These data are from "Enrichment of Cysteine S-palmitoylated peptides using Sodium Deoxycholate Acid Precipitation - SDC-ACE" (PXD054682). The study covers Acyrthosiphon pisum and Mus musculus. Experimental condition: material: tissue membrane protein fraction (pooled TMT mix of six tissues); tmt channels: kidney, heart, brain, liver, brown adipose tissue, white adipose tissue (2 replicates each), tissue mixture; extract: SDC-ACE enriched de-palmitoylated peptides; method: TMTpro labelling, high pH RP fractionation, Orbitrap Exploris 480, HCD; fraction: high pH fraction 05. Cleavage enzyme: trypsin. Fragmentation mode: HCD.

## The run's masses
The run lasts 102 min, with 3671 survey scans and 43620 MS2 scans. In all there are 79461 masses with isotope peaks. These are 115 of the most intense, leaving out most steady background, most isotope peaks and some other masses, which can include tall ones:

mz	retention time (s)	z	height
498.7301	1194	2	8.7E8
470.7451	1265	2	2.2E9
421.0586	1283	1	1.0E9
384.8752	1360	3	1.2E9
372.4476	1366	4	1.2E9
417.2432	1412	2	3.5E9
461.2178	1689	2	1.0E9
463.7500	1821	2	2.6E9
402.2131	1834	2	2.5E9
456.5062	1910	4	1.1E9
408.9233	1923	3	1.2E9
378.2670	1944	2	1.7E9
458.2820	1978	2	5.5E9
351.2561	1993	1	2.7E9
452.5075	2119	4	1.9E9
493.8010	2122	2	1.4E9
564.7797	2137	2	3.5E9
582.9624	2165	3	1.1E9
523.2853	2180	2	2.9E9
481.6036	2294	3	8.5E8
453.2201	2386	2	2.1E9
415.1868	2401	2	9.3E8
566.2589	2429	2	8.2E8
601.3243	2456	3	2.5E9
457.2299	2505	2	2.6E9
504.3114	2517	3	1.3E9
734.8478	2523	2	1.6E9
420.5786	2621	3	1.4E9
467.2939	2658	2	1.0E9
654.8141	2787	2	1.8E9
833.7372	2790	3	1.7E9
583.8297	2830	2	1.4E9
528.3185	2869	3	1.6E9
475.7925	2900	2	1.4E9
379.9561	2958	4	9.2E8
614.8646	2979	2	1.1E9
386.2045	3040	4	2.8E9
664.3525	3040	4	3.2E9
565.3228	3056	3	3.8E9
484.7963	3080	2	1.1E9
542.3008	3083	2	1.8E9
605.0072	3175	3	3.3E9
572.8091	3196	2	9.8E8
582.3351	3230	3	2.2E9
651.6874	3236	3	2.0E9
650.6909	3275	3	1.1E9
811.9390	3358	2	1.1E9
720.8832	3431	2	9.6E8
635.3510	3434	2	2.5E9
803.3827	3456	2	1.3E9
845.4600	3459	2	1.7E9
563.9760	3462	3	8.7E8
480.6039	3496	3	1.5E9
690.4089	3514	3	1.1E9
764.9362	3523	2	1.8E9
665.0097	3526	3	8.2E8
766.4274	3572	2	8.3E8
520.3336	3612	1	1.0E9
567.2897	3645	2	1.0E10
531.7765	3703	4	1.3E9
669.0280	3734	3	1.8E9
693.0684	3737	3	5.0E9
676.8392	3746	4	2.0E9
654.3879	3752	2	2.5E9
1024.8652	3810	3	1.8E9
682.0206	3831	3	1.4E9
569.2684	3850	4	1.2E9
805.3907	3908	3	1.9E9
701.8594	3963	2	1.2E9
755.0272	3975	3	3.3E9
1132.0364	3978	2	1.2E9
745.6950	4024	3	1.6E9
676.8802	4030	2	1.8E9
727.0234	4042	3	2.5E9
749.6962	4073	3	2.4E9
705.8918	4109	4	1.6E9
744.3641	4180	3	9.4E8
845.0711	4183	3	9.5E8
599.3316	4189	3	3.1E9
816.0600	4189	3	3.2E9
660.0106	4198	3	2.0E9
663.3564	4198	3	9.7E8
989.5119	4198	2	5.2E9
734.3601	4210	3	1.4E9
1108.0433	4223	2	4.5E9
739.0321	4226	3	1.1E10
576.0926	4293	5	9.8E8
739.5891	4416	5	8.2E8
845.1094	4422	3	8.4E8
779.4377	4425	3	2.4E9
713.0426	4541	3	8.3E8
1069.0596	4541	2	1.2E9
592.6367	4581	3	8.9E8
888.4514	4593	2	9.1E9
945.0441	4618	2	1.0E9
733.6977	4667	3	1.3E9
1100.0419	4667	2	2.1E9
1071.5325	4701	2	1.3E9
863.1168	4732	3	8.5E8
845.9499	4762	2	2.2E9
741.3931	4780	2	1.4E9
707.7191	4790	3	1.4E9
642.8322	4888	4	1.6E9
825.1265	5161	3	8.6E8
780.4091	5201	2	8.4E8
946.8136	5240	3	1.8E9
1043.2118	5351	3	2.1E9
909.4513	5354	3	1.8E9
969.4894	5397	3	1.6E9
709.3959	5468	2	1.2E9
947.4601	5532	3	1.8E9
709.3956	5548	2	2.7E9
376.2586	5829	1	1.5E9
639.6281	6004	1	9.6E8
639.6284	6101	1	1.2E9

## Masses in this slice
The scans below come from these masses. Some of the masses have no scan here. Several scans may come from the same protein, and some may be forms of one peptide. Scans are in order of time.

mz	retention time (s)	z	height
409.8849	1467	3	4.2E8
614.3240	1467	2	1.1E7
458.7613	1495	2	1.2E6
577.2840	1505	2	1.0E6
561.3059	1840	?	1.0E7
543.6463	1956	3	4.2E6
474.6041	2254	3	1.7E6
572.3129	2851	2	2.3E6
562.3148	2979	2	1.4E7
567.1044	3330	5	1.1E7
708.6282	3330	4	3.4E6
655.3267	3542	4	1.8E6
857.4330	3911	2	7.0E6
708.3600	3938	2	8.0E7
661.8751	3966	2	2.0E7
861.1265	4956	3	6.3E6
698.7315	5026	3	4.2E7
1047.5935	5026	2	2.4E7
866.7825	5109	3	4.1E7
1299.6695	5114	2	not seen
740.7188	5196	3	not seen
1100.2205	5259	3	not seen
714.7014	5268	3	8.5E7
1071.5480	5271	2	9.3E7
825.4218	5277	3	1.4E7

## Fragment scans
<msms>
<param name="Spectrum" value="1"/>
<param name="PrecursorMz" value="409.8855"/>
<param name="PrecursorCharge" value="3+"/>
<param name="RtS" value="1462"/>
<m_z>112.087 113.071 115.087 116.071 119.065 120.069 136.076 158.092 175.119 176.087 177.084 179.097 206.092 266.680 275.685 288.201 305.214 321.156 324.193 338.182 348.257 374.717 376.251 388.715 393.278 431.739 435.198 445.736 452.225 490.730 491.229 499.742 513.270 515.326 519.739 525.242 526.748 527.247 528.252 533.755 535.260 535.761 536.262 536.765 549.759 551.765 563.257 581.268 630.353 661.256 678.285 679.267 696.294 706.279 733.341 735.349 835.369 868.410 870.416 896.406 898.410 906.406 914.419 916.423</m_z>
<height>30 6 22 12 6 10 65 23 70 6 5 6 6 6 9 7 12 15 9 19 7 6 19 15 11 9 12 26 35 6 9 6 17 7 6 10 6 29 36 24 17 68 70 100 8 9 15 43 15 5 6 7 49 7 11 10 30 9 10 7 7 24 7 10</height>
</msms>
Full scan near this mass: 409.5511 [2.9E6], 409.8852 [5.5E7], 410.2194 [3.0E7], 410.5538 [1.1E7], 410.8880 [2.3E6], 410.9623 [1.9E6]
Potential peptides:
#1 [TMTpro]-ARDENYR [0.99]
Protein: Vitamin K epoxide reductase complex subunit 1 (Vkorc1, Q9CRC0)
Peaks accounted for: 175.119 = y1 +R, 338.182 = y2 +Y, 452.225 = y3 +N, 581.268 = y4 +E, 696.294 = y5 +D, 376.251 = b1 +[TMTpro]-A, 266.680 = b2^2 +R, 324.193 = b3^2 +D, 388.715 = b4^2 +E, 445.736 = b5^2 +N, 158.092 = y1-NH3, 321.156 = y2-NH3, 435.198 = y3-NH3, 563.257 = y4-H2O, 678.285 = y5-H2O, 679.267 = y5-NH3, 835.369 = y6-NH3, 515.326 = b2-NH3, 630.353 = b3-NH3, 348.257 = a1, 112.087 = imm R-NH3, 136.076 = imm Y, 305.214 = tag ion

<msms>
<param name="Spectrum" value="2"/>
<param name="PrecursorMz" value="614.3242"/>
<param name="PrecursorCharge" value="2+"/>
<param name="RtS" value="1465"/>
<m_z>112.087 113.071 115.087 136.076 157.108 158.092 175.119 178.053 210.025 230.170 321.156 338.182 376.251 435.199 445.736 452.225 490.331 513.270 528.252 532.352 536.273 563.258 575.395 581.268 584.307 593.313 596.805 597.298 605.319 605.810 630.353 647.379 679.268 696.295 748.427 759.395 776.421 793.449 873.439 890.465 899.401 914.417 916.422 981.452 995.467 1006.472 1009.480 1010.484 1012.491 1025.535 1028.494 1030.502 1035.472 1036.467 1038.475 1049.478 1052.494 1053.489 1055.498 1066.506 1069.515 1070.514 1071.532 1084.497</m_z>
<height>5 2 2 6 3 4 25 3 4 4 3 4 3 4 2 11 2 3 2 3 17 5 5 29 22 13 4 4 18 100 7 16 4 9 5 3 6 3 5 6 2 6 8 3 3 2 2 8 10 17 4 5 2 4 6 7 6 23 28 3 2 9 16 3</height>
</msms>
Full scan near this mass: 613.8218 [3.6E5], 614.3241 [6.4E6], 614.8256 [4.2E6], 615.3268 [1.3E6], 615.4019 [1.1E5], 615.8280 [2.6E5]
Same neutral mass as scan 1, in a different charge state and at about the same time. The peaks in common include that scan's b1, b5^2, y1, y2, y3, y4 and y5.
Potential peptides:
#1 [TMTpro]-ARDENYR [0.99]
Protein: Vitamin K epoxide reductase complex subunit 1 (Vkorc1, Q9CRC0)
Peaks accounted for: 175.119 = y1 +R, 338.182 = y2 +Y, 452.225 = y3 +N, 581.268 = y4 +E, 696.295 = y5 +D, 376.251 = b1 +[TMTpro]-A, 532.352 = b2 +R, 647.379 = b3 +D, 776.421 = b4 +E, 890.465 = b5 +N, 445.736 = b5^2, 157.108 = y1-H2O, 158.092 = y1-NH3, 321.156 = y2-NH3, 435.199 = y3-NH3, 563.258 = y4-H2O, 679.268 = y5-NH3, 630.353 = b3-NH3, 759.395 = b4-NH3, 873.439 = b5-NH3, 748.427 = a4, 605.319 = precursor-H2O^2, 605.810 = precursor-NH3^2, 112.087 = imm R-NH3, 136.076 = imm Y

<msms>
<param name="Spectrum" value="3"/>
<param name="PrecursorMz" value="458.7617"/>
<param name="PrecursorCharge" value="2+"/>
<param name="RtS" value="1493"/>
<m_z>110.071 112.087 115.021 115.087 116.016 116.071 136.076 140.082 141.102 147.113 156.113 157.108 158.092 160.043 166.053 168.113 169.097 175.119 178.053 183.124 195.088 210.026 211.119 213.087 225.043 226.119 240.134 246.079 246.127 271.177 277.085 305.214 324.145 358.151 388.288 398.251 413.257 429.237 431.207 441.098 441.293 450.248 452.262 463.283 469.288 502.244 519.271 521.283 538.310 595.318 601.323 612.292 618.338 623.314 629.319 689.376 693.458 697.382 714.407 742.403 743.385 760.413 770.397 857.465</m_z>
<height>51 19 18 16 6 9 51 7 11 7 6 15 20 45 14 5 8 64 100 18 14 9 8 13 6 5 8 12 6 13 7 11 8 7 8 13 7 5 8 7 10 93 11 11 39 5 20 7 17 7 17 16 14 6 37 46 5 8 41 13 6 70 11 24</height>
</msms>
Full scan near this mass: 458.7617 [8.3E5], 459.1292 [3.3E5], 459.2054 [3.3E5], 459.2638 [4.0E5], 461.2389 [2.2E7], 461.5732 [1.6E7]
Potential peptides:
#1 RAAVAC[Carbamidomethyl]LR [0.99]
Protein: HEAT repeat-containing protein 5B (Heatr5b, Q8C547)
Peaks accounted for: 175.119 = y1 +R, 519.271 = y4 +AC[Carbamidomethyl]L, 618.338 = y5 +V, 689.376 = y6 +A, 760.413 = y7 +A, 398.251 = b4, 469.288 = b5 +A, 629.319 = b6 +C[Carbamidomethyl], 742.403 = b7 +L, 157.108 = y1-H2O, 158.092 = y1-NH3, 271.177 = y2-NH3, 431.207 = y3-NH3, 502.244 = y4-NH3, 743.385 = y7-NH3, 211.119 = b2-NH3, 452.262 = b5-NH3, 612.292 = b6-NH3, 441.293 = a5, 601.323 = a6, 714.407 = a7, 450.248 = precursor-NH3^2, 112.087 = imm R-NH3

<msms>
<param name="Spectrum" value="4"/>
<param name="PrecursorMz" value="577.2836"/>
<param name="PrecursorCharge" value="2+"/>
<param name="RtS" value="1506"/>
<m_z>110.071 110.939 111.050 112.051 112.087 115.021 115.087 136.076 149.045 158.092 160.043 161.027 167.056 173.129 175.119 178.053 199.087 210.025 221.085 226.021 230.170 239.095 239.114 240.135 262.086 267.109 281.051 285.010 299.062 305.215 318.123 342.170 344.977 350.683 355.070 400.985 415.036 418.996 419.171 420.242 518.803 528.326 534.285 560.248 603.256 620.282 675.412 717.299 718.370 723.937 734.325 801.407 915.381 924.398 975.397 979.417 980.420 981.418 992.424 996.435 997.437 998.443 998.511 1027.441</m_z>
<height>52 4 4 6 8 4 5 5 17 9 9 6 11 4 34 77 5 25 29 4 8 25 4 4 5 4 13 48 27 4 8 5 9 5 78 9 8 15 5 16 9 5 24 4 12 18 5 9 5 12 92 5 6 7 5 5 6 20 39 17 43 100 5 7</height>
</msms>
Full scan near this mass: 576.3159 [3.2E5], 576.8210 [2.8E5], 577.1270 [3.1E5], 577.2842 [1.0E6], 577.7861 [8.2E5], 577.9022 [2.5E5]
Potential peptides:
#1 [TMTpro]-DNPSTC[Carbamidomethyl]R [0.98]
Protein: UDP-N-acetylhexosamine pyrophosphorylase-like protein 1 (Uap1l1, Q3TW96)
Peaks accounted for: 175.119 = y1 +R, 620.282 = y5, 734.325 = y6 +N, 420.242 = b1 +[TMTpro]-D, 534.285 = b2 +N, 718.370 = b4 +PS, 158.092 = y1-NH3, 318.123 = y2-NH3, 419.171 = y3-NH3, 603.256 = y5-NH3, 717.299 = y6-NH3, 801.407 = b5-H2O, 112.087 = imm R-NH3, 305.215 = tag ion

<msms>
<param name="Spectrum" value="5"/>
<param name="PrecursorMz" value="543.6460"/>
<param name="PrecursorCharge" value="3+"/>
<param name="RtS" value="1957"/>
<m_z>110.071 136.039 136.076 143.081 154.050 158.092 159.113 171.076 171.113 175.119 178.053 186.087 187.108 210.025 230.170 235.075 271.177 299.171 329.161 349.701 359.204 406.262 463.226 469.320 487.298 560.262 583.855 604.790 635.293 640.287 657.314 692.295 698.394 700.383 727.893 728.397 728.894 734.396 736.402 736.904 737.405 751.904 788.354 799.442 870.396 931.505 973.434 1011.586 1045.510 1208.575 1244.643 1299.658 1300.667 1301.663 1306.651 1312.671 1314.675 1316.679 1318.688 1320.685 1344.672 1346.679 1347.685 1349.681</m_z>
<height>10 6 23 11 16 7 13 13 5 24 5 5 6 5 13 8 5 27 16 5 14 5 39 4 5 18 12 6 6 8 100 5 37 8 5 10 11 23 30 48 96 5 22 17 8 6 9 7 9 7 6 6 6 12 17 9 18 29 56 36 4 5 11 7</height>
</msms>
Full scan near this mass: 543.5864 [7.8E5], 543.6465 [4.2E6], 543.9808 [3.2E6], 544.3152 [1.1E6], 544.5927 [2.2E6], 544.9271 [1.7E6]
Potential peptides:
#1 [TMTpro]-TVK[TMTpro]NDNSSR [0.90]
Protein: Myosin-10 (Myh10, Q61879) (or a close relative)
Peaks accounted for: 175.119 = y1 +R, 463.226 = y4 +NSS, 692.295 = y6 +ND, 406.262 = b1 +[TMTpro]-T, 469.320 = b3^2 +VK[TMTpro], 583.855 = b5^2 +ND, 158.092 = y1-NH3

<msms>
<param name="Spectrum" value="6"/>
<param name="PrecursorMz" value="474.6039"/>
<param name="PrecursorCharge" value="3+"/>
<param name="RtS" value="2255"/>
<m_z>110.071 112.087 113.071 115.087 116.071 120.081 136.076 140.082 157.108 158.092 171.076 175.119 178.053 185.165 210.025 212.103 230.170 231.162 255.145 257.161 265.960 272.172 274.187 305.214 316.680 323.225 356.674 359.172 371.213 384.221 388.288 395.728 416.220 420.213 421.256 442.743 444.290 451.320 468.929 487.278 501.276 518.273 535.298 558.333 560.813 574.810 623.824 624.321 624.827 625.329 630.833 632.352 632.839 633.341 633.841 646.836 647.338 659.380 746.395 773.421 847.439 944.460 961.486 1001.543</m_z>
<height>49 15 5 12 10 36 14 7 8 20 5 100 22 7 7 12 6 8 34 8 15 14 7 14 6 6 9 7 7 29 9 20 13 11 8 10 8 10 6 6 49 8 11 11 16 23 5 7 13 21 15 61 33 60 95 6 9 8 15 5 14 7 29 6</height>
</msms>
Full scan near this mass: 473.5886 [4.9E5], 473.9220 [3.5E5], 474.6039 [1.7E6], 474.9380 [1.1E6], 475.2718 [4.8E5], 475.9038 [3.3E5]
Potential peptides:
#1 [TMTpro]-RNTNPNFVR [0.99]
Protein: Myosin-10 (Myh10, Q61879) (or a close relative)
Peaks accounted for: 175.119 = y1 +R, 274.187 = y2 +V, 421.256 = y3 +F, 535.298 = y4 +N, 632.352 = y5 +P, 316.680 = y5^2, 746.395 = y6 +N, 847.439 = y7 +T, 961.486 = y8 +N, 231.162 = b1^2 +[TMTpro]-R, 395.728 = b4^2 +NTN, 1001.543 = b6 +PN, 501.276 = b6^2, 574.810 = b7^2 +F, 157.108 = y1-H2O, 158.092 = y1-NH3, 257.161 = y2-NH3, 518.273 = y4-NH3, 944.460 = y8-NH3, 558.333 = b2-NH3, 659.380 = b3-NH3, 773.421 = b4-NH3, 468.929 = precursor-NH3^3, 212.103 = internal NP, 359.172 = internal PNF, 112.087 = imm R-NH3, 120.081 = imm F, 305.214 = tag ion

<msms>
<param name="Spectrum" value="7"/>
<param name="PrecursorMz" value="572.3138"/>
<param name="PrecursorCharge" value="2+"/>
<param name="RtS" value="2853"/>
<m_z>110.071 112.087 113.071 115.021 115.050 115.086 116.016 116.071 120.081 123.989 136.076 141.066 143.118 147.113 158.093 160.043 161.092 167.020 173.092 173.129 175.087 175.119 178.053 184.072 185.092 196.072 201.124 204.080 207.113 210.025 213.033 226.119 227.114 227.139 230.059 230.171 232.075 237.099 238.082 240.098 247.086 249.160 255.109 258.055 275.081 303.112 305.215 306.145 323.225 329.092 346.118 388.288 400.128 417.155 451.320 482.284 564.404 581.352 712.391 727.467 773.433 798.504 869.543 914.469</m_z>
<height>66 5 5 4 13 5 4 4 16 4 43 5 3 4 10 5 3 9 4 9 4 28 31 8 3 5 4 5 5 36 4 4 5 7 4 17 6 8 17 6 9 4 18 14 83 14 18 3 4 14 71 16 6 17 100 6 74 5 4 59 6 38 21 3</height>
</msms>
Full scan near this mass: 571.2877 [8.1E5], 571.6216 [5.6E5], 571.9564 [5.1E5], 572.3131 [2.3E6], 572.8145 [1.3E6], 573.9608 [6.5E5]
Potential peptides:
#1 NC[Carbamidomethyl]AAYLK[TMTpro] [0.98]
Protein: Myosin-10 (Myh10, Q61879) (or a close relative)
Peaks accounted for: 451.320 = y1 +K[TMTpro], 564.404 = y2 +L, 727.467 = y3 +Y, 798.504 = y4 +A, 869.543 = y5 +A, 275.081 = b2 +NC[Carbamidomethyl], 346.118 = b3 +A, 417.155 = b4 +A, 258.055 = b2-NH3, 329.092 = b3-NH3, 400.128 = b4-NH3, 247.086 = a2, 204.080 = internal C[Carbamidomethyl]A-CO, 232.075 = internal C[Carbamidomethyl]A, 303.112 = internal C[Carbamidomethyl]AA, 306.145 = internal AAY, 136.076 = imm Y, 305.215 = tag ion

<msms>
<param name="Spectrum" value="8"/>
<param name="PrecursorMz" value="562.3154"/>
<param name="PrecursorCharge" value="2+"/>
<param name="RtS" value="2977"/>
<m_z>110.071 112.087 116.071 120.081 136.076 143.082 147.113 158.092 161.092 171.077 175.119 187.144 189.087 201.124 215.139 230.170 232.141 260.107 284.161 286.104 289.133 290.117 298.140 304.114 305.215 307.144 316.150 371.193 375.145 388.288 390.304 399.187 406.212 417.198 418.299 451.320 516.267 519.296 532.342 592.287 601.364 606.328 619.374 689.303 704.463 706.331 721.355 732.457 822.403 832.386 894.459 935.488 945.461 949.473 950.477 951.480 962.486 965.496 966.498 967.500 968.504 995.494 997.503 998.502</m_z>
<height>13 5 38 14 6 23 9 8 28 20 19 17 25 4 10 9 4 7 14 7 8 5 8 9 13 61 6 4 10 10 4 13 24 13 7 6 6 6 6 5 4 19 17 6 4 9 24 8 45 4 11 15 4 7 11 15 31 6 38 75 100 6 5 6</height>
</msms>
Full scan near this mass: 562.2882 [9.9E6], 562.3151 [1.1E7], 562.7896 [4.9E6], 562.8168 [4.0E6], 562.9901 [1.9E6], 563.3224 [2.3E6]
Potential peptides:
#1 [TMTpro]-INSIC[Carbamidomethyl]GR [0.90]
Protein: Mediator of RNA polymerase II transcription subunit 23 (Med23, Q80YQ2)
Peaks accounted for: 175.119 = y1 +R, 232.141 = y2 +G, 592.287 = y5 +SIC[Carbamidomethyl], 706.331 = y6 +N, 418.299 = b1 +[TMTpro]-I, 532.342 = b2 +N, 619.374 = b3 +S, 732.457 = b4 +I, 158.092 = y1-NH3, 375.145 = y3-NH3, 689.303 = y6-NH3, 601.364 = b3-H2O, 390.304 = a1, 704.463 = a4, 112.087 = imm R-NH3, 305.215 = tag ion

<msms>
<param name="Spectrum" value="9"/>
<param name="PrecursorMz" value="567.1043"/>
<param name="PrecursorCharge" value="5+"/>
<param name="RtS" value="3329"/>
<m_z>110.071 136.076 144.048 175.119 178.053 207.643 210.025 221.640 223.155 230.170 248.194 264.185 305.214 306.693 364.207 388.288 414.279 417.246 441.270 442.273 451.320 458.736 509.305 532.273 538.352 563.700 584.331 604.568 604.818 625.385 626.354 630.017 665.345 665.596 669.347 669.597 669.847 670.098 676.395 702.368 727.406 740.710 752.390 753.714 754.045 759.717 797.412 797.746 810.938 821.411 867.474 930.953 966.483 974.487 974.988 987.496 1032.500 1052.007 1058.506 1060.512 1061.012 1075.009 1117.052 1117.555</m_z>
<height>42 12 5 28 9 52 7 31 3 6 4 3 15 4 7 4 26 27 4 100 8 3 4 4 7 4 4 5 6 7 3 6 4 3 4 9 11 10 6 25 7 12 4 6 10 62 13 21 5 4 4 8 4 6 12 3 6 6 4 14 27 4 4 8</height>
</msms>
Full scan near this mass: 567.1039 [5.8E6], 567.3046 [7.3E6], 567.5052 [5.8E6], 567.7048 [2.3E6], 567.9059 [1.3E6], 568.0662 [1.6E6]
Potential peptides:
#1 [TMTpro]-HIGDGC[Carbamidomethyl]HLTRETWK[TMTpro]DIER [0.99]
Protein: Thiol S-methyltransferase TMT1B (Tmt1b, Q9DD20)
Peaks accounted for: 175.119 = y1 +R, 417.246 = y3 +IE, 532.273 = y4 +D, 626.354 = y7^2 +TWK[TMTpro], 584.331 = y11^3, 630.017 = y12^3 +H, 702.368 = y14^3 +GC[Carbamidomethyl], 740.710 = y15^3 +D, 759.717 = y16^3 +G, 797.412 = y17^3 +I, 442.273 = b1 +[TMTpro]-H, 221.640 = b1^2, 306.693 = b3^2 +IG, 727.406 = b4 +D, 364.207 = b4^2, 810.938 = y10-NH3^2, 867.474 = y11-NH3^2, 414.279 = a1, 563.700 = precursor-NH3^5, 110.071 = imm H, 305.214 = tag ion, 797.746 = y17^3 isotope

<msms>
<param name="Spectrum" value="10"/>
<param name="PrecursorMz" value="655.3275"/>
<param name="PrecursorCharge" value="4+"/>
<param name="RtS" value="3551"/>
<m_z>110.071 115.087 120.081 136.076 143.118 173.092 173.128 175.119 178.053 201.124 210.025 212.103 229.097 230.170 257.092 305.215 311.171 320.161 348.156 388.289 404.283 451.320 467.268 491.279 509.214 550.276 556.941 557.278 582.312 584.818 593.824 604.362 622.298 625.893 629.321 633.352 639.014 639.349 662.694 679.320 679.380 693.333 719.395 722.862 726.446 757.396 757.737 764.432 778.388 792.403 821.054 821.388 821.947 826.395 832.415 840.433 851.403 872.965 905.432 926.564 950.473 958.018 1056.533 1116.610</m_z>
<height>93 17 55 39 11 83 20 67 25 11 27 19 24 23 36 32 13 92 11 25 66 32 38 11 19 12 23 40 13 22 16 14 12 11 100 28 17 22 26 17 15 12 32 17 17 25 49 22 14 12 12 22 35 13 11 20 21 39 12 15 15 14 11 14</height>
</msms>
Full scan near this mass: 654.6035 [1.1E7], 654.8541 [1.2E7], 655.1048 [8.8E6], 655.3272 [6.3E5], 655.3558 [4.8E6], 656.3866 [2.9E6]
Potential peptides:
#1 [TMTpro]-ARDENYRALC[Carbamidomethyl]DVGTAISC[Carbamidomethyl]SR [0.70]
Protein: Vitamin K epoxide reductase complex subunit 1 (Vkorc1, Q9CRC0), if the peptide is right
Peaks accounted for: 175.119 = y1 +R, 509.214 = y4 +SC[Carbamidomethyl]S, 622.298 = y5 +I, 693.333 = y6 +A, 851.403 = y8 +GT, 950.473 = y9 +V, 556.941 = b11^3, 826.395 = b11-NH3^2, 136.076 = imm Y, 305.215 = tag ion, 557.278 = b11^3 isotope

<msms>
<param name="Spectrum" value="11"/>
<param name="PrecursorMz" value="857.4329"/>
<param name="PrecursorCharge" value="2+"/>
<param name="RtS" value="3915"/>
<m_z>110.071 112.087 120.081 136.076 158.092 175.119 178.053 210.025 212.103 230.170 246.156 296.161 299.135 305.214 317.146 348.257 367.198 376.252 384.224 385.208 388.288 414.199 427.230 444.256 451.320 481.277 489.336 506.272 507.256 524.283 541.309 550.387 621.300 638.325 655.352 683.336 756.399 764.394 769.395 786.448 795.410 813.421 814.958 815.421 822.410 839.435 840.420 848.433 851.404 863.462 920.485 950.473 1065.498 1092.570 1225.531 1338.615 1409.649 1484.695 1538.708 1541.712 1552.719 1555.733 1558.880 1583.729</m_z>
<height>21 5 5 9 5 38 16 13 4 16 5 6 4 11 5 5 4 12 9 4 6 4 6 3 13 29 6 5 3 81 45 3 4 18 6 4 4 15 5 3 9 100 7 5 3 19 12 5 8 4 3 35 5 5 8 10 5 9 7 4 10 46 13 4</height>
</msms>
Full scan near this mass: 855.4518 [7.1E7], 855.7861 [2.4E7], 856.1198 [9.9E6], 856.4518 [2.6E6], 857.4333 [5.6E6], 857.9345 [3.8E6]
Potential peptides:
#1 [TMTpro]-ALC[Carbamidomethyl]DVGTAISC[Carbamidomethyl]SR [0.99]
Protein: Vitamin K epoxide reductase complex subunit 1 (Vkorc1, Q9CRC0)
Peaks accounted for: 175.119 = y1 +R, 851.404 = y8, 950.473 = y9 +V, 1065.498 = y10 +D, 1225.531 = y11 +C[Carbamidomethyl], 1338.615 = y12 +L, 376.252 = b1 +[TMTpro]-A, 489.336 = b2 +L, 764.394 = b4 +C[Carbamidomethyl]D, 863.462 = b5 +V, 920.485 = b6 +G, 1092.570 = b8 +TA, 158.092 = y1-NH3, 348.257 = a1, 848.433 = precursor-H2O^2, 112.087 = imm R-NH3, 305.214 = tag ion

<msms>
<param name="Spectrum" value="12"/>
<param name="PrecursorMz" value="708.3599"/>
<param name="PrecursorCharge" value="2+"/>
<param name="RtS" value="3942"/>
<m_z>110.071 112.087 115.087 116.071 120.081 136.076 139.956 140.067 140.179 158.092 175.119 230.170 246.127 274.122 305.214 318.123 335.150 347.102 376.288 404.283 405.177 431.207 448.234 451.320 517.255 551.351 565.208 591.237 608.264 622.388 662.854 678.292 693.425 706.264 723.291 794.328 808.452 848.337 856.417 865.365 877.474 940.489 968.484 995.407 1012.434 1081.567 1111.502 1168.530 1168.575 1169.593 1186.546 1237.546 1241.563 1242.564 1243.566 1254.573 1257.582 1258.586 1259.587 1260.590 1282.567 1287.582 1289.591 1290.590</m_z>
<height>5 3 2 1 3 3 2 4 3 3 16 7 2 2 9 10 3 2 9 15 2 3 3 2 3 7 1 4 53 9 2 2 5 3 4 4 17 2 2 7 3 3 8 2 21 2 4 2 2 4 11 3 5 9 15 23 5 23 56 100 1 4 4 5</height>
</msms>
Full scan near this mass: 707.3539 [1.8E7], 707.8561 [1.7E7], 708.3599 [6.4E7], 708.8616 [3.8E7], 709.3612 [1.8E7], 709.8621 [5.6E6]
Potential peptides:
#1 [TMTpro]-VFAADC[Carbamidomethyl]LC[Carbamidomethyl]R [0.99]
Protein: HEAT repeat-containing protein 5B (Heatr5b, Q8C547)
Peaks accounted for: 175.119 = y1 +R, 335.150 = y2 +C[Carbamidomethyl], 448.234 = y3 +L, 608.264 = y4 +C[Carbamidomethyl], 723.291 = y5 +D, 794.328 = y6 +A, 865.365 = y7 +A, 1012.434 = y8 +F, 404.283 = b1 +[TMTpro]-V, 551.351 = b2 +F, 622.388 = b3 +A, 693.425 = b4 +A, 808.452 = b5 +D, 968.484 = b6 +C[Carbamidomethyl], 1081.567 = b7 +L, 158.092 = y1-NH3, 318.123 = y2-NH3, 431.207 = y3-NH3, 591.237 = y4-NH3, 706.264 = y5-NH3, 848.337 = y7-NH3, 995.407 = y8-NH3, 376.288 = a1, 940.489 = a6, 347.102 = internal ADC[Carbamidomethyl], 405.177 = internal FAAD, 112.087 = imm R-NH3, 120.081 = imm F, 305.214 = tag ion

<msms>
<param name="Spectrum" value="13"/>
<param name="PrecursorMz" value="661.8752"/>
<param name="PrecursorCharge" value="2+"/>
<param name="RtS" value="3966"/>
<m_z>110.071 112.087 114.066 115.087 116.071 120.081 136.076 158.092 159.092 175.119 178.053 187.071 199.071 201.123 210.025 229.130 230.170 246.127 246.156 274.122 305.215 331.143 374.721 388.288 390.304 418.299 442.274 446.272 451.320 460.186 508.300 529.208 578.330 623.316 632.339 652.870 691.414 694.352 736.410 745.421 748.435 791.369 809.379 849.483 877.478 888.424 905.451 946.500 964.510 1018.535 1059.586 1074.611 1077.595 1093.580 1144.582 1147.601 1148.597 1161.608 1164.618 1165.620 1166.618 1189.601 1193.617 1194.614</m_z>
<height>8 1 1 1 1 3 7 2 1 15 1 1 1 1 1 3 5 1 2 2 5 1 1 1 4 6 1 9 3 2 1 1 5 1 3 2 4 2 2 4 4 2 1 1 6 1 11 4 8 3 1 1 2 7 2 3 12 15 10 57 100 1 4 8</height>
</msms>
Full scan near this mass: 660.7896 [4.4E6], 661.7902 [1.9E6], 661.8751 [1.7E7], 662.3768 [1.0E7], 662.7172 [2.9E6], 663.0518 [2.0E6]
Potential peptides:
#1 [TMTpro]-IC[Carbamidomethyl]LGESIAR [0.99]
Protein: Cytochrome P450 2B9 (Cyp2b9, P12790) (or a close relative)
Peaks accounted for: 175.119 = y1 +R, 246.156 = y2 +A, 446.272 = y4 +SI, 632.339 = y6 +GE, 745.421 = y7 +L, 905.451 = y8 +C[Carbamidomethyl], 418.299 = b1 +[TMTpro]-I, 578.330 = b2 +C[Carbamidomethyl], 691.414 = b3 +L, 748.435 = b4 +G, 877.478 = b5 +E, 964.510 = b6 +S, 1077.595 = b7 +I, 158.092 = y1-NH3, 229.130 = y2-NH3, 888.424 = y8-NH3, 946.500 = b6-H2O, 1059.586 = b7-H2O, 390.304 = a1, 849.483 = a5, 652.870 = precursor-H2O^2, 331.143 = internal C[Carbamidomethyl]LG, 460.186 = internal C[Carbamidomethyl]LGE, 112.087 = imm R-NH3, 305.215 = tag ion

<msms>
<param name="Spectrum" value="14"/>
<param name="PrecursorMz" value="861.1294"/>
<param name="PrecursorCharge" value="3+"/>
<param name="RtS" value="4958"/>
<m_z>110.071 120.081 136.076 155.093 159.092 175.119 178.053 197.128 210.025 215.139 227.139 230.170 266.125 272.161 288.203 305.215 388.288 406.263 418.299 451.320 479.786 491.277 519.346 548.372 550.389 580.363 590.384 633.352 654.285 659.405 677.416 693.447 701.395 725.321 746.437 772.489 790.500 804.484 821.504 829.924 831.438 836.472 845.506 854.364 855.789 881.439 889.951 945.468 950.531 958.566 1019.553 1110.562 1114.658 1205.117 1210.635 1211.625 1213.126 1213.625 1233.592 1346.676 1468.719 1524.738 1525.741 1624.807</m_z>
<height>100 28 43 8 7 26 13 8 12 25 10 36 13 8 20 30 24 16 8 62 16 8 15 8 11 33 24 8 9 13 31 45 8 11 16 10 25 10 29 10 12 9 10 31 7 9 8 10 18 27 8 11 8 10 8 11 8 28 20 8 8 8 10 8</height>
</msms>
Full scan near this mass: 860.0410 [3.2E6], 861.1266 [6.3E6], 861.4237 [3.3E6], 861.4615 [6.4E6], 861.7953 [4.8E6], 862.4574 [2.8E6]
Potential peptides:
#1 [TMTpro]-TLASIC[Carbamidomethyl]C[Carbamidomethyl]VEEGVHQLEK[TMTpro] [0.99]
Protein: Protein inscuteable homolog (Insc, Q3HNM7)
Peaks accounted for: 451.320 = y1 +K[TMTpro], 580.363 = y2 +E, 693.447 = y3 +L, 821.504 = y4 +Q, 958.566 = y5 +H, 479.786 = y5^2, 1114.658 = y7 +GV, 406.263 = b1 +[TMTpro]-T, 519.346 = b2 +L, 590.384 = b3 +A, 677.416 = b4 +S, 790.500 = b5 +I, 950.531 = b6 +C[Carbamidomethyl], 1110.562 = b7 +C[Carbamidomethyl], 1524.738 = b11, 804.484 = y4-NH3, 659.405 = b4-H2O, 772.489 = b5-H2O, 266.125 = internal HQ, 272.161 = internal LAS, 110.071 = imm H, 305.215 = tag ion, 1525.741 = b11 isotope

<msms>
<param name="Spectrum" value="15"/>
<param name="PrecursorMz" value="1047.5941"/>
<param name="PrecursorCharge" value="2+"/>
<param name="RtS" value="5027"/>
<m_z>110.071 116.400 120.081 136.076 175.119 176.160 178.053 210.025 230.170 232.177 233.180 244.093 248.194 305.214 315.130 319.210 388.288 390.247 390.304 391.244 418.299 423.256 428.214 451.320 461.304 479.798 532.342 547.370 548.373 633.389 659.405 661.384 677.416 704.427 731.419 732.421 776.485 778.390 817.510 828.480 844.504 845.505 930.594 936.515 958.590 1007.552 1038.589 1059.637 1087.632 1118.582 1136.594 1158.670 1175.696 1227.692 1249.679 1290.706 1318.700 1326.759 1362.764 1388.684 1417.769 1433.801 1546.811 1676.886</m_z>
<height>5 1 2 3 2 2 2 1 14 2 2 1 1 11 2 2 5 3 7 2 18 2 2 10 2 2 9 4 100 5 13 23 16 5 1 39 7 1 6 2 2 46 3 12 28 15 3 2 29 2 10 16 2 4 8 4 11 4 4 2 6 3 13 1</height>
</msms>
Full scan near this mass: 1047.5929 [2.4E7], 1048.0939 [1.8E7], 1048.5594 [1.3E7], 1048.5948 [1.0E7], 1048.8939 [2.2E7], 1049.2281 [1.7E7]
Potential peptides:
#1 [TMTpro]-LNEALLEAC[Carbamidomethyl]VEPK[TMTpro] [0.99]
Protein: Patatin-like phospholipase domain-containing protein 2 (Pnpla2, Q8BJ56)
Peaks accounted for: 451.320 = y1 +K[TMTpro], 548.373 = y2 +P, 677.416 = y3 +E, 776.485 = y4 +V, 936.515 = y5 +C[Carbamidomethyl], 1007.552 = y6 +A, 1136.594 = y7 +E, 1249.679 = y8 +L, 1362.764 = y9 +L, 1433.801 = y10 +A, 1676.886 = y12 +NE, 418.299 = b1 +[TMTpro]-L, 532.342 = b2 +N, 661.384 = b3 +E, 732.421 = b4 +A, 845.505 = b5 +L, 958.590 = b6 +L, 1087.632 = b7 +E, 1158.670 = b8 +A, 1318.700 = b9 +C[Carbamidomethyl], 1417.769 = b10 +V, 1546.811 = b11 +E, 659.405 = y3-H2O, 1118.582 = y7-H2O, 828.480 = b5-NH3, 390.304 = a1, 633.389 = a3, 704.427 = a4, 817.510 = a5, 930.594 = a6, 1059.637 = a7, 1290.706 = a9, 1038.589 = precursor-H2O^2, 244.093 = internal NE, 315.130 = internal NEA, 428.214 = internal NEAL, 305.214 = tag ion

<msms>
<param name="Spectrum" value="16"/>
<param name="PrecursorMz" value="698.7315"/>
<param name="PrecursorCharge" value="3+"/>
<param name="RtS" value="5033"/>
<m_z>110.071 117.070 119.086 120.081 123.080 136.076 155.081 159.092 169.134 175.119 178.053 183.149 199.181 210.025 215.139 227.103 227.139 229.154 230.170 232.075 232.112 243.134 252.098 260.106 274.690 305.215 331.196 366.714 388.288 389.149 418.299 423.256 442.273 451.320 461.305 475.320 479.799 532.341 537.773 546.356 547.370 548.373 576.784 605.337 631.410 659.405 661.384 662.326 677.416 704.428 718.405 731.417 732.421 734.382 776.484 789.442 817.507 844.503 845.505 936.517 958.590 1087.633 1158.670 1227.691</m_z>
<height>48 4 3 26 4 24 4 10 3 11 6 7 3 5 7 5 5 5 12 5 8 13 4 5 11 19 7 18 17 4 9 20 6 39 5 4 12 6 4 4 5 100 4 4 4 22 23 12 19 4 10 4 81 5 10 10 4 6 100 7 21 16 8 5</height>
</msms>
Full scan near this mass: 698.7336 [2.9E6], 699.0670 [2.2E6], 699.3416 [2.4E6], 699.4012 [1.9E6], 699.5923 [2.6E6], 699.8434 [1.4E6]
The same neutral mass as scan 15, in a different charge state and at about the same time. Shared peaks include scan 15's b6, b7, b8, y1, y2, y3, y4 and y5.
Potential peptides:
#1 [TMTpro]-LNEALLEAC[Carbamidomethyl]VEPK[TMTpro] [0.99]
Protein: Patatin-like phospholipase domain-containing protein 2 (Pnpla2, Q8BJ56)
Peaks accounted for: 451.320 = y1 +K[TMTpro], 548.373 = y2 +P, 274.690 = y2^2, 677.416 = y3 +E, 776.484 = y4 +V, 936.517 = y5 +C[Carbamidomethyl], 418.299 = b1 +[TMTpro]-L, 532.341 = b2 +N, 661.384 = b3 +E, 732.421 = b4 +A, 845.505 = b5 +L, 958.590 = b6 +L, 1087.633 = b7 +E, 1158.670 = b8 +A, 659.405 = y3-H2O, 704.428 = a4, 817.507 = a5, 215.139 = internal LE-CO, 227.103 = internal EP, 232.075 = internal AC[Carbamidomethyl], 232.112 = internal C[Carbamidomethyl]V-CO, 243.134 = internal LE, 260.106 = internal C[Carbamidomethyl]V, 389.149 = internal C[Carbamidomethyl]VE, 305.215 = tag ion

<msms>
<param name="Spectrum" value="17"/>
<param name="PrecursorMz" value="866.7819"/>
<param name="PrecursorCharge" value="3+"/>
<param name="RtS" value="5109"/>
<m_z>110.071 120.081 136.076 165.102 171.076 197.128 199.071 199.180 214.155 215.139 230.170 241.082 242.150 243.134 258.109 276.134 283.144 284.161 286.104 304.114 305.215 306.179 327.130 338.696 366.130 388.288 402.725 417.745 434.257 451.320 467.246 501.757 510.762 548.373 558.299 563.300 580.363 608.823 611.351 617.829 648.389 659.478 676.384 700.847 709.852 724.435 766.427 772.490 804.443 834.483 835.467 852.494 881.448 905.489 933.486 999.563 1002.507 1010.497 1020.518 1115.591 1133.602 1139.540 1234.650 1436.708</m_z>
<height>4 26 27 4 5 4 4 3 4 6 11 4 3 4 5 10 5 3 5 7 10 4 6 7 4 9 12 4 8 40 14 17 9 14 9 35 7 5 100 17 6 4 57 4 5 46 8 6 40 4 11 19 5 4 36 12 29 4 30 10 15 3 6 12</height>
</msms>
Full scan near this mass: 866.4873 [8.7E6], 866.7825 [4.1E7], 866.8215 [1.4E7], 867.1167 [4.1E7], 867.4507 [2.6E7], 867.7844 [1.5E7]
Potential peptides:
#1 [TMTpro]-EEIQESLTSDYFQIC[Carbamidomethyl]K[TMTpro] [0.99]
Protein: Syntaxin-binding protein 5-like (Stxbp5l, Q5DQR4)
Peaks accounted for: 451.320 = y1 +K[TMTpro], 611.351 = y2 +C[Carbamidomethyl], 306.179 = y2^2, 724.435 = y3 +I, 852.494 = y4 +Q, 999.563 = y5 +F, 434.257 = b1 +[TMTpro]-E, 563.300 = b2 +E, 676.384 = b3 +I, 804.443 = b4 +Q, 933.486 = b5 +E, 1020.518 = b6 +S, 1133.602 = b7 +L, 1234.650 = b8 +T, 1436.708 = b10 +SD, 834.483 = y4-H2O, 835.467 = y4-NH3, 1002.507 = b6-H2O, 1115.591 = b7-H2O, 648.389 = a3, 905.489 = a5, 197.128 = internal LT-H2O, 214.155 = internal IQ-CO, 215.139 = internal LT, 242.150 = internal IQ, 243.134 = internal EI, 258.109 = internal QE, 276.134 = internal FQ, 286.104 = internal TSD-H2O, 304.114 = internal TSD, 366.130 = internal SDY, 120.081 = imm F, 136.076 = imm Y, 305.215 = tag ion

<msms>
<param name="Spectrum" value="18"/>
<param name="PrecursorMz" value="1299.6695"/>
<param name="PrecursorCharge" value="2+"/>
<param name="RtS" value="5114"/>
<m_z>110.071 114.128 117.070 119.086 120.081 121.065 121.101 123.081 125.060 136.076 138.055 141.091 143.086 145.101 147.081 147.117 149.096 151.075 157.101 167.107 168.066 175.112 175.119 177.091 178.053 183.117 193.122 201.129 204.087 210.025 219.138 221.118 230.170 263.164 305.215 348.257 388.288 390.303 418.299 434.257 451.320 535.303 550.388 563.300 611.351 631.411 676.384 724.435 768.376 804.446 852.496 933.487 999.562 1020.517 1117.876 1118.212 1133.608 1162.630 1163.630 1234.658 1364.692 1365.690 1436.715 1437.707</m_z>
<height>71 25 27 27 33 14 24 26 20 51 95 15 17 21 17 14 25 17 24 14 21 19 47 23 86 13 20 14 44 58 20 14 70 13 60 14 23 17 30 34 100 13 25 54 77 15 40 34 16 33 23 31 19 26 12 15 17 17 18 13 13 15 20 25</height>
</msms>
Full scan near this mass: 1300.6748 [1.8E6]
The same neutral mass as scan 17, at another charge and at about the same time. Shared peaks include that scan's b7, b8, b10, y1, y2, y3, y4 and y5.
Potential peptides:
#1 [TMTpro]-EEIQESLTSDYFQIC[Carbamidomethyl]K[TMTpro] [0.99]
Protein: Syntaxin-binding protein 5-like (Stxbp5l, Q5DQR4)
Peaks accounted for: 451.320 = y1 +K[TMTpro], 611.351 = y2 +C[Carbamidomethyl], 724.435 = y3 +I, 852.496 = y4 +Q, 999.562 = y5 +F, 1162.630 = y6 +Y, 1364.692 = y8 +SD, 434.257 = b1 +[TMTpro]-E, 563.300 = b2 +E, 676.384 = b3 +I, 804.446 = b4 +Q, 933.487 = b5 +E, 1020.517 = b6 +S, 1133.608 = b7 +L, 1234.658 = b8 +T, 1436.715 = b10 +SD, 535.303 = a2, 120.081 = imm F, 136.076 = imm Y, 305.215 = tag ion, 1163.630 = y6 isotope, 1365.690 = y8 isotope, 1437.707 = b10 isotope

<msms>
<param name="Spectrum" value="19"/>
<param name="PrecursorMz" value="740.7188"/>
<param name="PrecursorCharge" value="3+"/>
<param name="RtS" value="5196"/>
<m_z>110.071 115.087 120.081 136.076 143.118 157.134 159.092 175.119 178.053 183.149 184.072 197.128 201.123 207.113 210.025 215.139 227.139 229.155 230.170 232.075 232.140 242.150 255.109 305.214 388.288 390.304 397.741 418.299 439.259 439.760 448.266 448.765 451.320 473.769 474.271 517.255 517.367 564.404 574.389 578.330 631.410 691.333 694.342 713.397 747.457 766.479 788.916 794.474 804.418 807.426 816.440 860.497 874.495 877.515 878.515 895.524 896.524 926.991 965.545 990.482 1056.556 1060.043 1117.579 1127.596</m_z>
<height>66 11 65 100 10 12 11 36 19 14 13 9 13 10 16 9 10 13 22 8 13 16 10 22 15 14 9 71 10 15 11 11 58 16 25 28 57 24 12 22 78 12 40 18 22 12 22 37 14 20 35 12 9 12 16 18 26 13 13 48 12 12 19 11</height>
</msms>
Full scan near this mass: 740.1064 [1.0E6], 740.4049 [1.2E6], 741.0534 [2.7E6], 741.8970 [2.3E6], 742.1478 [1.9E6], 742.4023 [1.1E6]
Potential peptides:
#1 [TMTpro]-LVNQDADGIGEIC[Carbamidomethyl]LWGR [0.99]
Protein: Long-chain-fatty-acid--CoA ligase ACSBG1 (Acsbg1, Q99PU5)
Peaks accounted for: 175.119 = y1 +R, 232.140 = y2 +G, 691.333 = y5 +C[Carbamidomethyl]LW, 804.418 = y6 +I, 990.482 = y8 +GE, 418.299 = b1 +[TMTpro]-L, 517.367 = b2 +V, 631.410 = b3 +N, 874.495 = b5 +QD, 1117.579 = b8 +ADG, 390.304 = a1, 159.092 = imm W, 305.214 = tag ion

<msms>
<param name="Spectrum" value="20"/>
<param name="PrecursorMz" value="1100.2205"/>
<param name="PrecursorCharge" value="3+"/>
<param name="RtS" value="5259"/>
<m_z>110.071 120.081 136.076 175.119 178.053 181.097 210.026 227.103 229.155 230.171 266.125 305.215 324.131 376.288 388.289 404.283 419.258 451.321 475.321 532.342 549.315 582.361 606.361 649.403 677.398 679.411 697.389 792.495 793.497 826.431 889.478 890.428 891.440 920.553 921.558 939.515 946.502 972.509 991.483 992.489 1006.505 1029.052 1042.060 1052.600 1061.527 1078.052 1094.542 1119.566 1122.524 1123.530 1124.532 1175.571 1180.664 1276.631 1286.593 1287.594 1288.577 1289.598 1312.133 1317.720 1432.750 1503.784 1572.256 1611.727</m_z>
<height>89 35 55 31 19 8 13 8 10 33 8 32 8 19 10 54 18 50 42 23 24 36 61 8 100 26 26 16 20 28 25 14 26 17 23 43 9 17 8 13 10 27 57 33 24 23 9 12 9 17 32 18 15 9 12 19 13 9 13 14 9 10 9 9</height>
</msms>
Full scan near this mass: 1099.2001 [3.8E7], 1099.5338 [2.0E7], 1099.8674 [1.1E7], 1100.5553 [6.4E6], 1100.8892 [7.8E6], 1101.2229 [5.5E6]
Potential peptides:
#1 [TMTpro]-VAMAPDGN[Deamidated]GGLYC[Carbamidomethyl]ALADHQILEDMK[TMTpro] [0.99]
Protein: UDP-N-acetylhexosamine pyrophosphorylase-like protein 1 (Uap1l1, Q3TW96)
Peaks accounted for: 451.321 = y1 +K[TMTpro], 582.361 = y2 +M, 697.389 = y3 +D, 826.431 = y4 +E, 939.515 = y5 +L, 1052.600 = y6 +I, 1180.664 = y7 +Q, 1317.720 = y8 +H, 1432.750 = y9 +D, 1503.784 = y10 +A, 1119.566 = y17^2, 404.283 = b1 +[TMTpro]-V, 475.321 = b2 +A, 606.361 = b3 +M, 677.398 = b4 +A, 889.478 = b6 +PD, 946.502 = b7 +G, 1061.527 = b8 +N[Deamidated], 1175.571 = b10 +GG, 376.288 = a1, 649.403 = a4, 1094.542 = precursor-NH3^3, 266.125 = internal HQ, 324.131 = internal ADH, 110.071 = imm H, 136.076 = imm Y, 305.215 = tag ion

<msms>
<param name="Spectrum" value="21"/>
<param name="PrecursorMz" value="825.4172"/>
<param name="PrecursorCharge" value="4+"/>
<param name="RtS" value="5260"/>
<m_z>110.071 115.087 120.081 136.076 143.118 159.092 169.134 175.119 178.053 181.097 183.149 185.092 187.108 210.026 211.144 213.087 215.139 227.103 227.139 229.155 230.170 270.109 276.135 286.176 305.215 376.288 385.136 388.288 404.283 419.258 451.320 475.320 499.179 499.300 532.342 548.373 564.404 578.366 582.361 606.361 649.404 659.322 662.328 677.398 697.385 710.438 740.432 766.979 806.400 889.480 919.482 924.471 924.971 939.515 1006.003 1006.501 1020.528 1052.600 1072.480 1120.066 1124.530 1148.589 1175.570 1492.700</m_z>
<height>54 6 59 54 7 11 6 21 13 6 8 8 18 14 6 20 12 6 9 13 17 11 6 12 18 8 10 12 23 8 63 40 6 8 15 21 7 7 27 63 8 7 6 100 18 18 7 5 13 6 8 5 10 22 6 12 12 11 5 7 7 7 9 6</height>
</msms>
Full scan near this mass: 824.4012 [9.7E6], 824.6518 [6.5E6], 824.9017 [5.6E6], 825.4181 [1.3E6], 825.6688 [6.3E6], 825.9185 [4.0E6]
The same neutral mass as scan 20, in a different charge state and at about the same time. The peaks in common include that scan's b4, b6, b10, y1, y2, y3, y5 and y6.
Potential peptides:
#1 [TMTpro]-VAMAPDGN[Deamidated]GGLYC[Carbamidomethyl]ALADHQILEDMK[TMTpro] [0.99]
Protein: UDP-N-acetylhexosamine pyrophosphorylase-like protein 1 (Uap1l1, Q3TW96)
Peaks accounted for: 451.320 = y1 +K[TMTpro], 582.361 = y2 +M, 697.385 = y3 +D, 939.515 = y5 +LE, 1052.600 = y6 +I, 924.471 = y13^2, 1006.003 = y14^2 +Y, 404.283 = b1 +[TMTpro]-V, 475.320 = b2 +A, 606.361 = b3 +M, 677.398 = b4 +A, 889.480 = b6 +PD, 1175.570 = b10, 376.288 = a1, 578.366 = a3, 649.404 = a4, 185.092 = internal PD-CO, 213.087 = internal PD, 270.109 = internal PDG, 385.136 = internal PDGN[Deamidated], 499.179 = internal PDGN[Deamidated]GG, 110.071 = imm H, 136.076 = imm Y, 305.215 = tag ion, 924.971 = y13^2 isotope, 1006.501 = y14^2 isotope

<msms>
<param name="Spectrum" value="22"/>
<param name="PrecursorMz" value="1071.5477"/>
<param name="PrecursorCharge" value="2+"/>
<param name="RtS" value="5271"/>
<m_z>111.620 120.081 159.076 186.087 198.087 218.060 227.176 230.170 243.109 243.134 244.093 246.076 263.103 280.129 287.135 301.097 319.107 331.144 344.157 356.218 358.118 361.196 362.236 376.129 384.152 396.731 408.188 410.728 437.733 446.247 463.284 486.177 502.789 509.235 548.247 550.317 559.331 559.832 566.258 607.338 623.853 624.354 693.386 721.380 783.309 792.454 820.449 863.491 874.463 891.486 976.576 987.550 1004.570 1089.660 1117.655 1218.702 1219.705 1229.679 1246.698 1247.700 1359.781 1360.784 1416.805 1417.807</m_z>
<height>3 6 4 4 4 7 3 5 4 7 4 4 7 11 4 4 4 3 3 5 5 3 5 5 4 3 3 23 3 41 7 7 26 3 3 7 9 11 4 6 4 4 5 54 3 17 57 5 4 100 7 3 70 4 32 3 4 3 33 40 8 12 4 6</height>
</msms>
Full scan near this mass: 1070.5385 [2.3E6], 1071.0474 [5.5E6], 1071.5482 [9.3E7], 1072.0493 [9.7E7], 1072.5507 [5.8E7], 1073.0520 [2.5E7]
Potential peptides:
#1 [TMTpro]-GTSGNVALLELGC[Carbamidomethyl]GTGANF [0.99]
Protein: Thiol S-methyltransferase TMT1B (Tmt1b, Q9DD20)
Peaks accounted for: 280.129 = y2 +NF, 408.188 = y4 +GA, 509.235 = y5 +T, 566.258 = y6 +G, 783.309 = y8 +GC[Carbamidomethyl], 362.236 = b1 +[TMTpro]-G, 463.284 = b2 +T, 550.317 = b3 +S, 607.338 = b4 +G, 721.380 = b5 +N, 820.449 = b6 +V, 891.486 = b7 +A, 1004.570 = b8 +L, 1117.655 = b9 +L, 1246.698 = b10 +E, 1359.781 = b11 +L, 1416.805 = b12 +G, 263.103 = y2-NH3, 548.247 = y6-H2O, 874.463 = b7-NH3, 987.550 = b8-NH3, 1229.679 = b10-NH3, 693.386 = a5, 792.454 = a6, 863.491 = a7, 976.576 = a8, 1089.660 = a9, 1218.702 = a10, 159.076 = internal GT, 186.087 = internal AN, 218.060 = internal GC[Carbamidomethyl], 227.176 = internal LL, 243.109 = internal GAN, 243.134 = internal LE, 287.135 = internal GTGA, 301.097 = internal C[Carbamidomethyl]GT-H2O, 319.107 = internal C[Carbamidomethyl]GT, 331.144 = internal LGC[Carbamidomethyl], 344.157 = internal TGAN, 356.218 = internal LLE, 376.129 = internal GC[Carbamidomethyl]GT, 120.081 = imm F, 1219.705 = a10 isotope, 1247.700 = b10 isotope, 1360.784 = b11 isotope, 1417.807 = b12 isotope

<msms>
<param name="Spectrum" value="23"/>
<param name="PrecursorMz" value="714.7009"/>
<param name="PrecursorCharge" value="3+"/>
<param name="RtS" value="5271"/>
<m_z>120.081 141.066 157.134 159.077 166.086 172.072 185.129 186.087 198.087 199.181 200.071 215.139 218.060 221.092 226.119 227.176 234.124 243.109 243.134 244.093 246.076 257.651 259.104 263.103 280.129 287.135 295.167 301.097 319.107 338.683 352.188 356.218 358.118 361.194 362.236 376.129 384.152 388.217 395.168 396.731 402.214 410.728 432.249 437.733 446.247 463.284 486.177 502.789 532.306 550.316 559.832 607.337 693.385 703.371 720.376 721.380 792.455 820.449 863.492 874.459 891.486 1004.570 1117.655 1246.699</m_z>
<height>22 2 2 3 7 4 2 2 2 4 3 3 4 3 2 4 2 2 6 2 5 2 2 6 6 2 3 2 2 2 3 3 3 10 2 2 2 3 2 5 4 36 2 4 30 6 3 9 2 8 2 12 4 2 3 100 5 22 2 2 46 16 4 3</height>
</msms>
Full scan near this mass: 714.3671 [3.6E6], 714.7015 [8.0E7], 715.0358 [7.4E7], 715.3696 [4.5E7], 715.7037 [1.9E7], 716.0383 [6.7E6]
The same neutral mass as scan 22, in a different charge state and at about the same time. The peaks in common include that scan's b4, b5, b6, b7, b8, b9, b10 and y2.
Potential peptides:
#1 [TMTpro]-GTSGNVALLELGC[Carbamidomethyl]GTGANF [0.99]
Protein: Thiol S-methyltransferase TMT1B (Tmt1b, Q9DD20)
Peaks accounted for: 166.086 = y1 +F, 280.129 = y2 +N, 362.236 = b1 +[TMTpro]-G, 463.284 = b2 +T, 550.316 = b3 +S, 607.337 = b4 +G, 721.380 = b5 +N, 820.449 = b6 +V, 891.486 = b7 +A, 1004.570 = b8 +L, 1117.655 = b9 +L, 1246.699 = b10 +E, 263.103 = y2-NH3, 532.306 = b3-H2O, 703.371 = b5-H2O, 874.459 = b7-NH3, 693.385 = a5, 792.455 = a6, 863.492 = a7, 141.066 = internal GT-H2O, 157.134 = internal AL-CO, 159.077 = internal GT, 172.072 = internal GN, 185.129 = internal AL, 186.087 = internal AN, 199.181 = internal LL-CO, 215.139 = internal LE-CO, 218.060 = internal GC[Carbamidomethyl], 227.176 = internal LL, 243.109 = internal GAN, 243.134 = internal LE, 259.104 = internal SGN, 287.135 = internal GTGA, 301.097 = internal C[Carbamidomethyl]GT-H2O, 319.107 = internal C[Carbamidomethyl]GT, 356.218 = internal LLE, 376.129 = internal GC[Carbamidomethyl]GT, 120.081 = imm F

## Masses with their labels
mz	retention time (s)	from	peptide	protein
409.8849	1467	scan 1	[TMTpro]-ARDENYR	Vkorc1
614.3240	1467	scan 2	[TMTpro]-ARDENYR	Vkorc1
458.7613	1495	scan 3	RAAVAC[Carbamidomethyl]LR	Heatr5b
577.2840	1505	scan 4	[TMTpro]-DNPSTC[Carbamidomethyl]R	Uap1l1
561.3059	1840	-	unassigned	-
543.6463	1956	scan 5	[TMTpro]-TVK[TMTpro]NDNSSR	Myh10 (or a close relative)
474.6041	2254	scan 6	[TMTpro]-RNTNPNFVR	Myh10 (or a close relative)
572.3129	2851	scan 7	NC[Carbamidomethyl]AAYLK[TMTpro]	Myh10 (or a close relative)
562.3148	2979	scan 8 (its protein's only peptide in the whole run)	[TMTpro]-INSIC[Carbamidomethyl]GR	Med23 (rests on one peptide)
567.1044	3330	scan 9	[TMTpro]-HIGDGC[Carbamidomethyl]HLTRETWK[TMTpro]DIER	Tmt1b
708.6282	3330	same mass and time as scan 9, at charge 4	[TMTpro]-HIGDGC[Carbamidomethyl]HLTRETWK[TMTpro]DIER	Tmt1b
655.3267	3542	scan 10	[TMTpro]-ARDENYRALC[Carbamidomethyl]DVGTAISC[Carbamidomethyl]SR (uncertain)	Vkorc1, if the peptide is right
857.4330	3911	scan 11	[TMTpro]-ALC[Carbamidomethyl]DVGTAISC[Carbamidomethyl]SR	Vkorc1
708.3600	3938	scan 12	[TMTpro]-VFAADC[Carbamidomethyl]LC[Carbamidomethyl]R	Heatr5b
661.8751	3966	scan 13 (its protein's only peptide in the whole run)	[TMTpro]-IC[Carbamidomethyl]LGESIAR	Cyp2b9 (or a close relative) (rests on one peptide)
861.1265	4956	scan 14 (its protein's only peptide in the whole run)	[TMTpro]-TLASIC[Carbamidomethyl]C[Carbamidomethyl]VEEGVHQLEK[TMTpro]	Insc (rests on one peptide)
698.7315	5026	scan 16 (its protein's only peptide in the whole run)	[TMTpro]-LNEALLEAC[Carbamidomethyl]VEPK[TMTpro]	Pnpla2 (rests on one peptide)
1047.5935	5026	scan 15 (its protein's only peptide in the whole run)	[TMTpro]-LNEALLEAC[Carbamidomethyl]VEPK[TMTpro]	Pnpla2 (rests on one peptide)
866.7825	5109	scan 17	[TMTpro]-EEIQESLTSDYFQIC[Carbamidomethyl]K[TMTpro]	Stxbp5l
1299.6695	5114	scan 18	[TMTpro]-EEIQESLTSDYFQIC[Carbamidomethyl]K[TMTpro]	Stxbp5l
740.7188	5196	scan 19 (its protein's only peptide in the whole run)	[TMTpro]-LVNQDADGIGEIC[Carbamidomethyl]LWGR	Acsbg1 (rests on one peptide)
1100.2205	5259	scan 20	[TMTpro]-VAMAPDGN[Deamidated]GGLYC[Carbamidomethyl]ALADHQILEDMK[TMTpro]	Uap1l1
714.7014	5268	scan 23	[TMTpro]-GTSGNVALLELGC[Carbamidomethyl]GTGANF	Tmt1b
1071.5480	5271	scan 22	[TMTpro]-GTSGNVALLELGC[Carbamidomethyl]GTGANF	Tmt1b
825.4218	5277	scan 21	[TMTpro]-VAMAPDGN[Deamidated]GGLYC[Carbamidomethyl]ALADHQILEDMK[TMTpro]	Uap1l1

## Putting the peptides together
- Scans 1, 2 and 11: 2 peptides of Vitamin K epoxide reductase complex subunit 1 (Vkorc1, Q9CRC0). These scans cover residues 34-53 of its 161 residues. Scan 10 may belong here too.
- Scans 3 and 12: 2 peptides of HEAT repeat-containing protein 5B (Heatr5b, Q8C547). These scans cover residues 1084-1091 and 1249-1257 of its 2070 residues.
- Scans 4, 20 and 21: 2 peptides of UDP-N-acetylhexosamine pyrophosphorylase-like protein 1 (Uap1l1, Q3TW96). These scans cover residues 219-243 and 418-424 of its 507 residues.
- Scans 5, 6 and 7: 3 peptides of Myosin-10 (Myh10, Q61879). These scans cover residues 233-241, 669-677 and 822-828 of its 1976 residues. Each could also come from a close relative.
- Scans 9, 22 and 23: 2 peptides of Thiol S-methyltransferase TMT1B (Tmt1b, Q9DD20). These scans cover residues 67-85 and 197-214 of its 244 residues.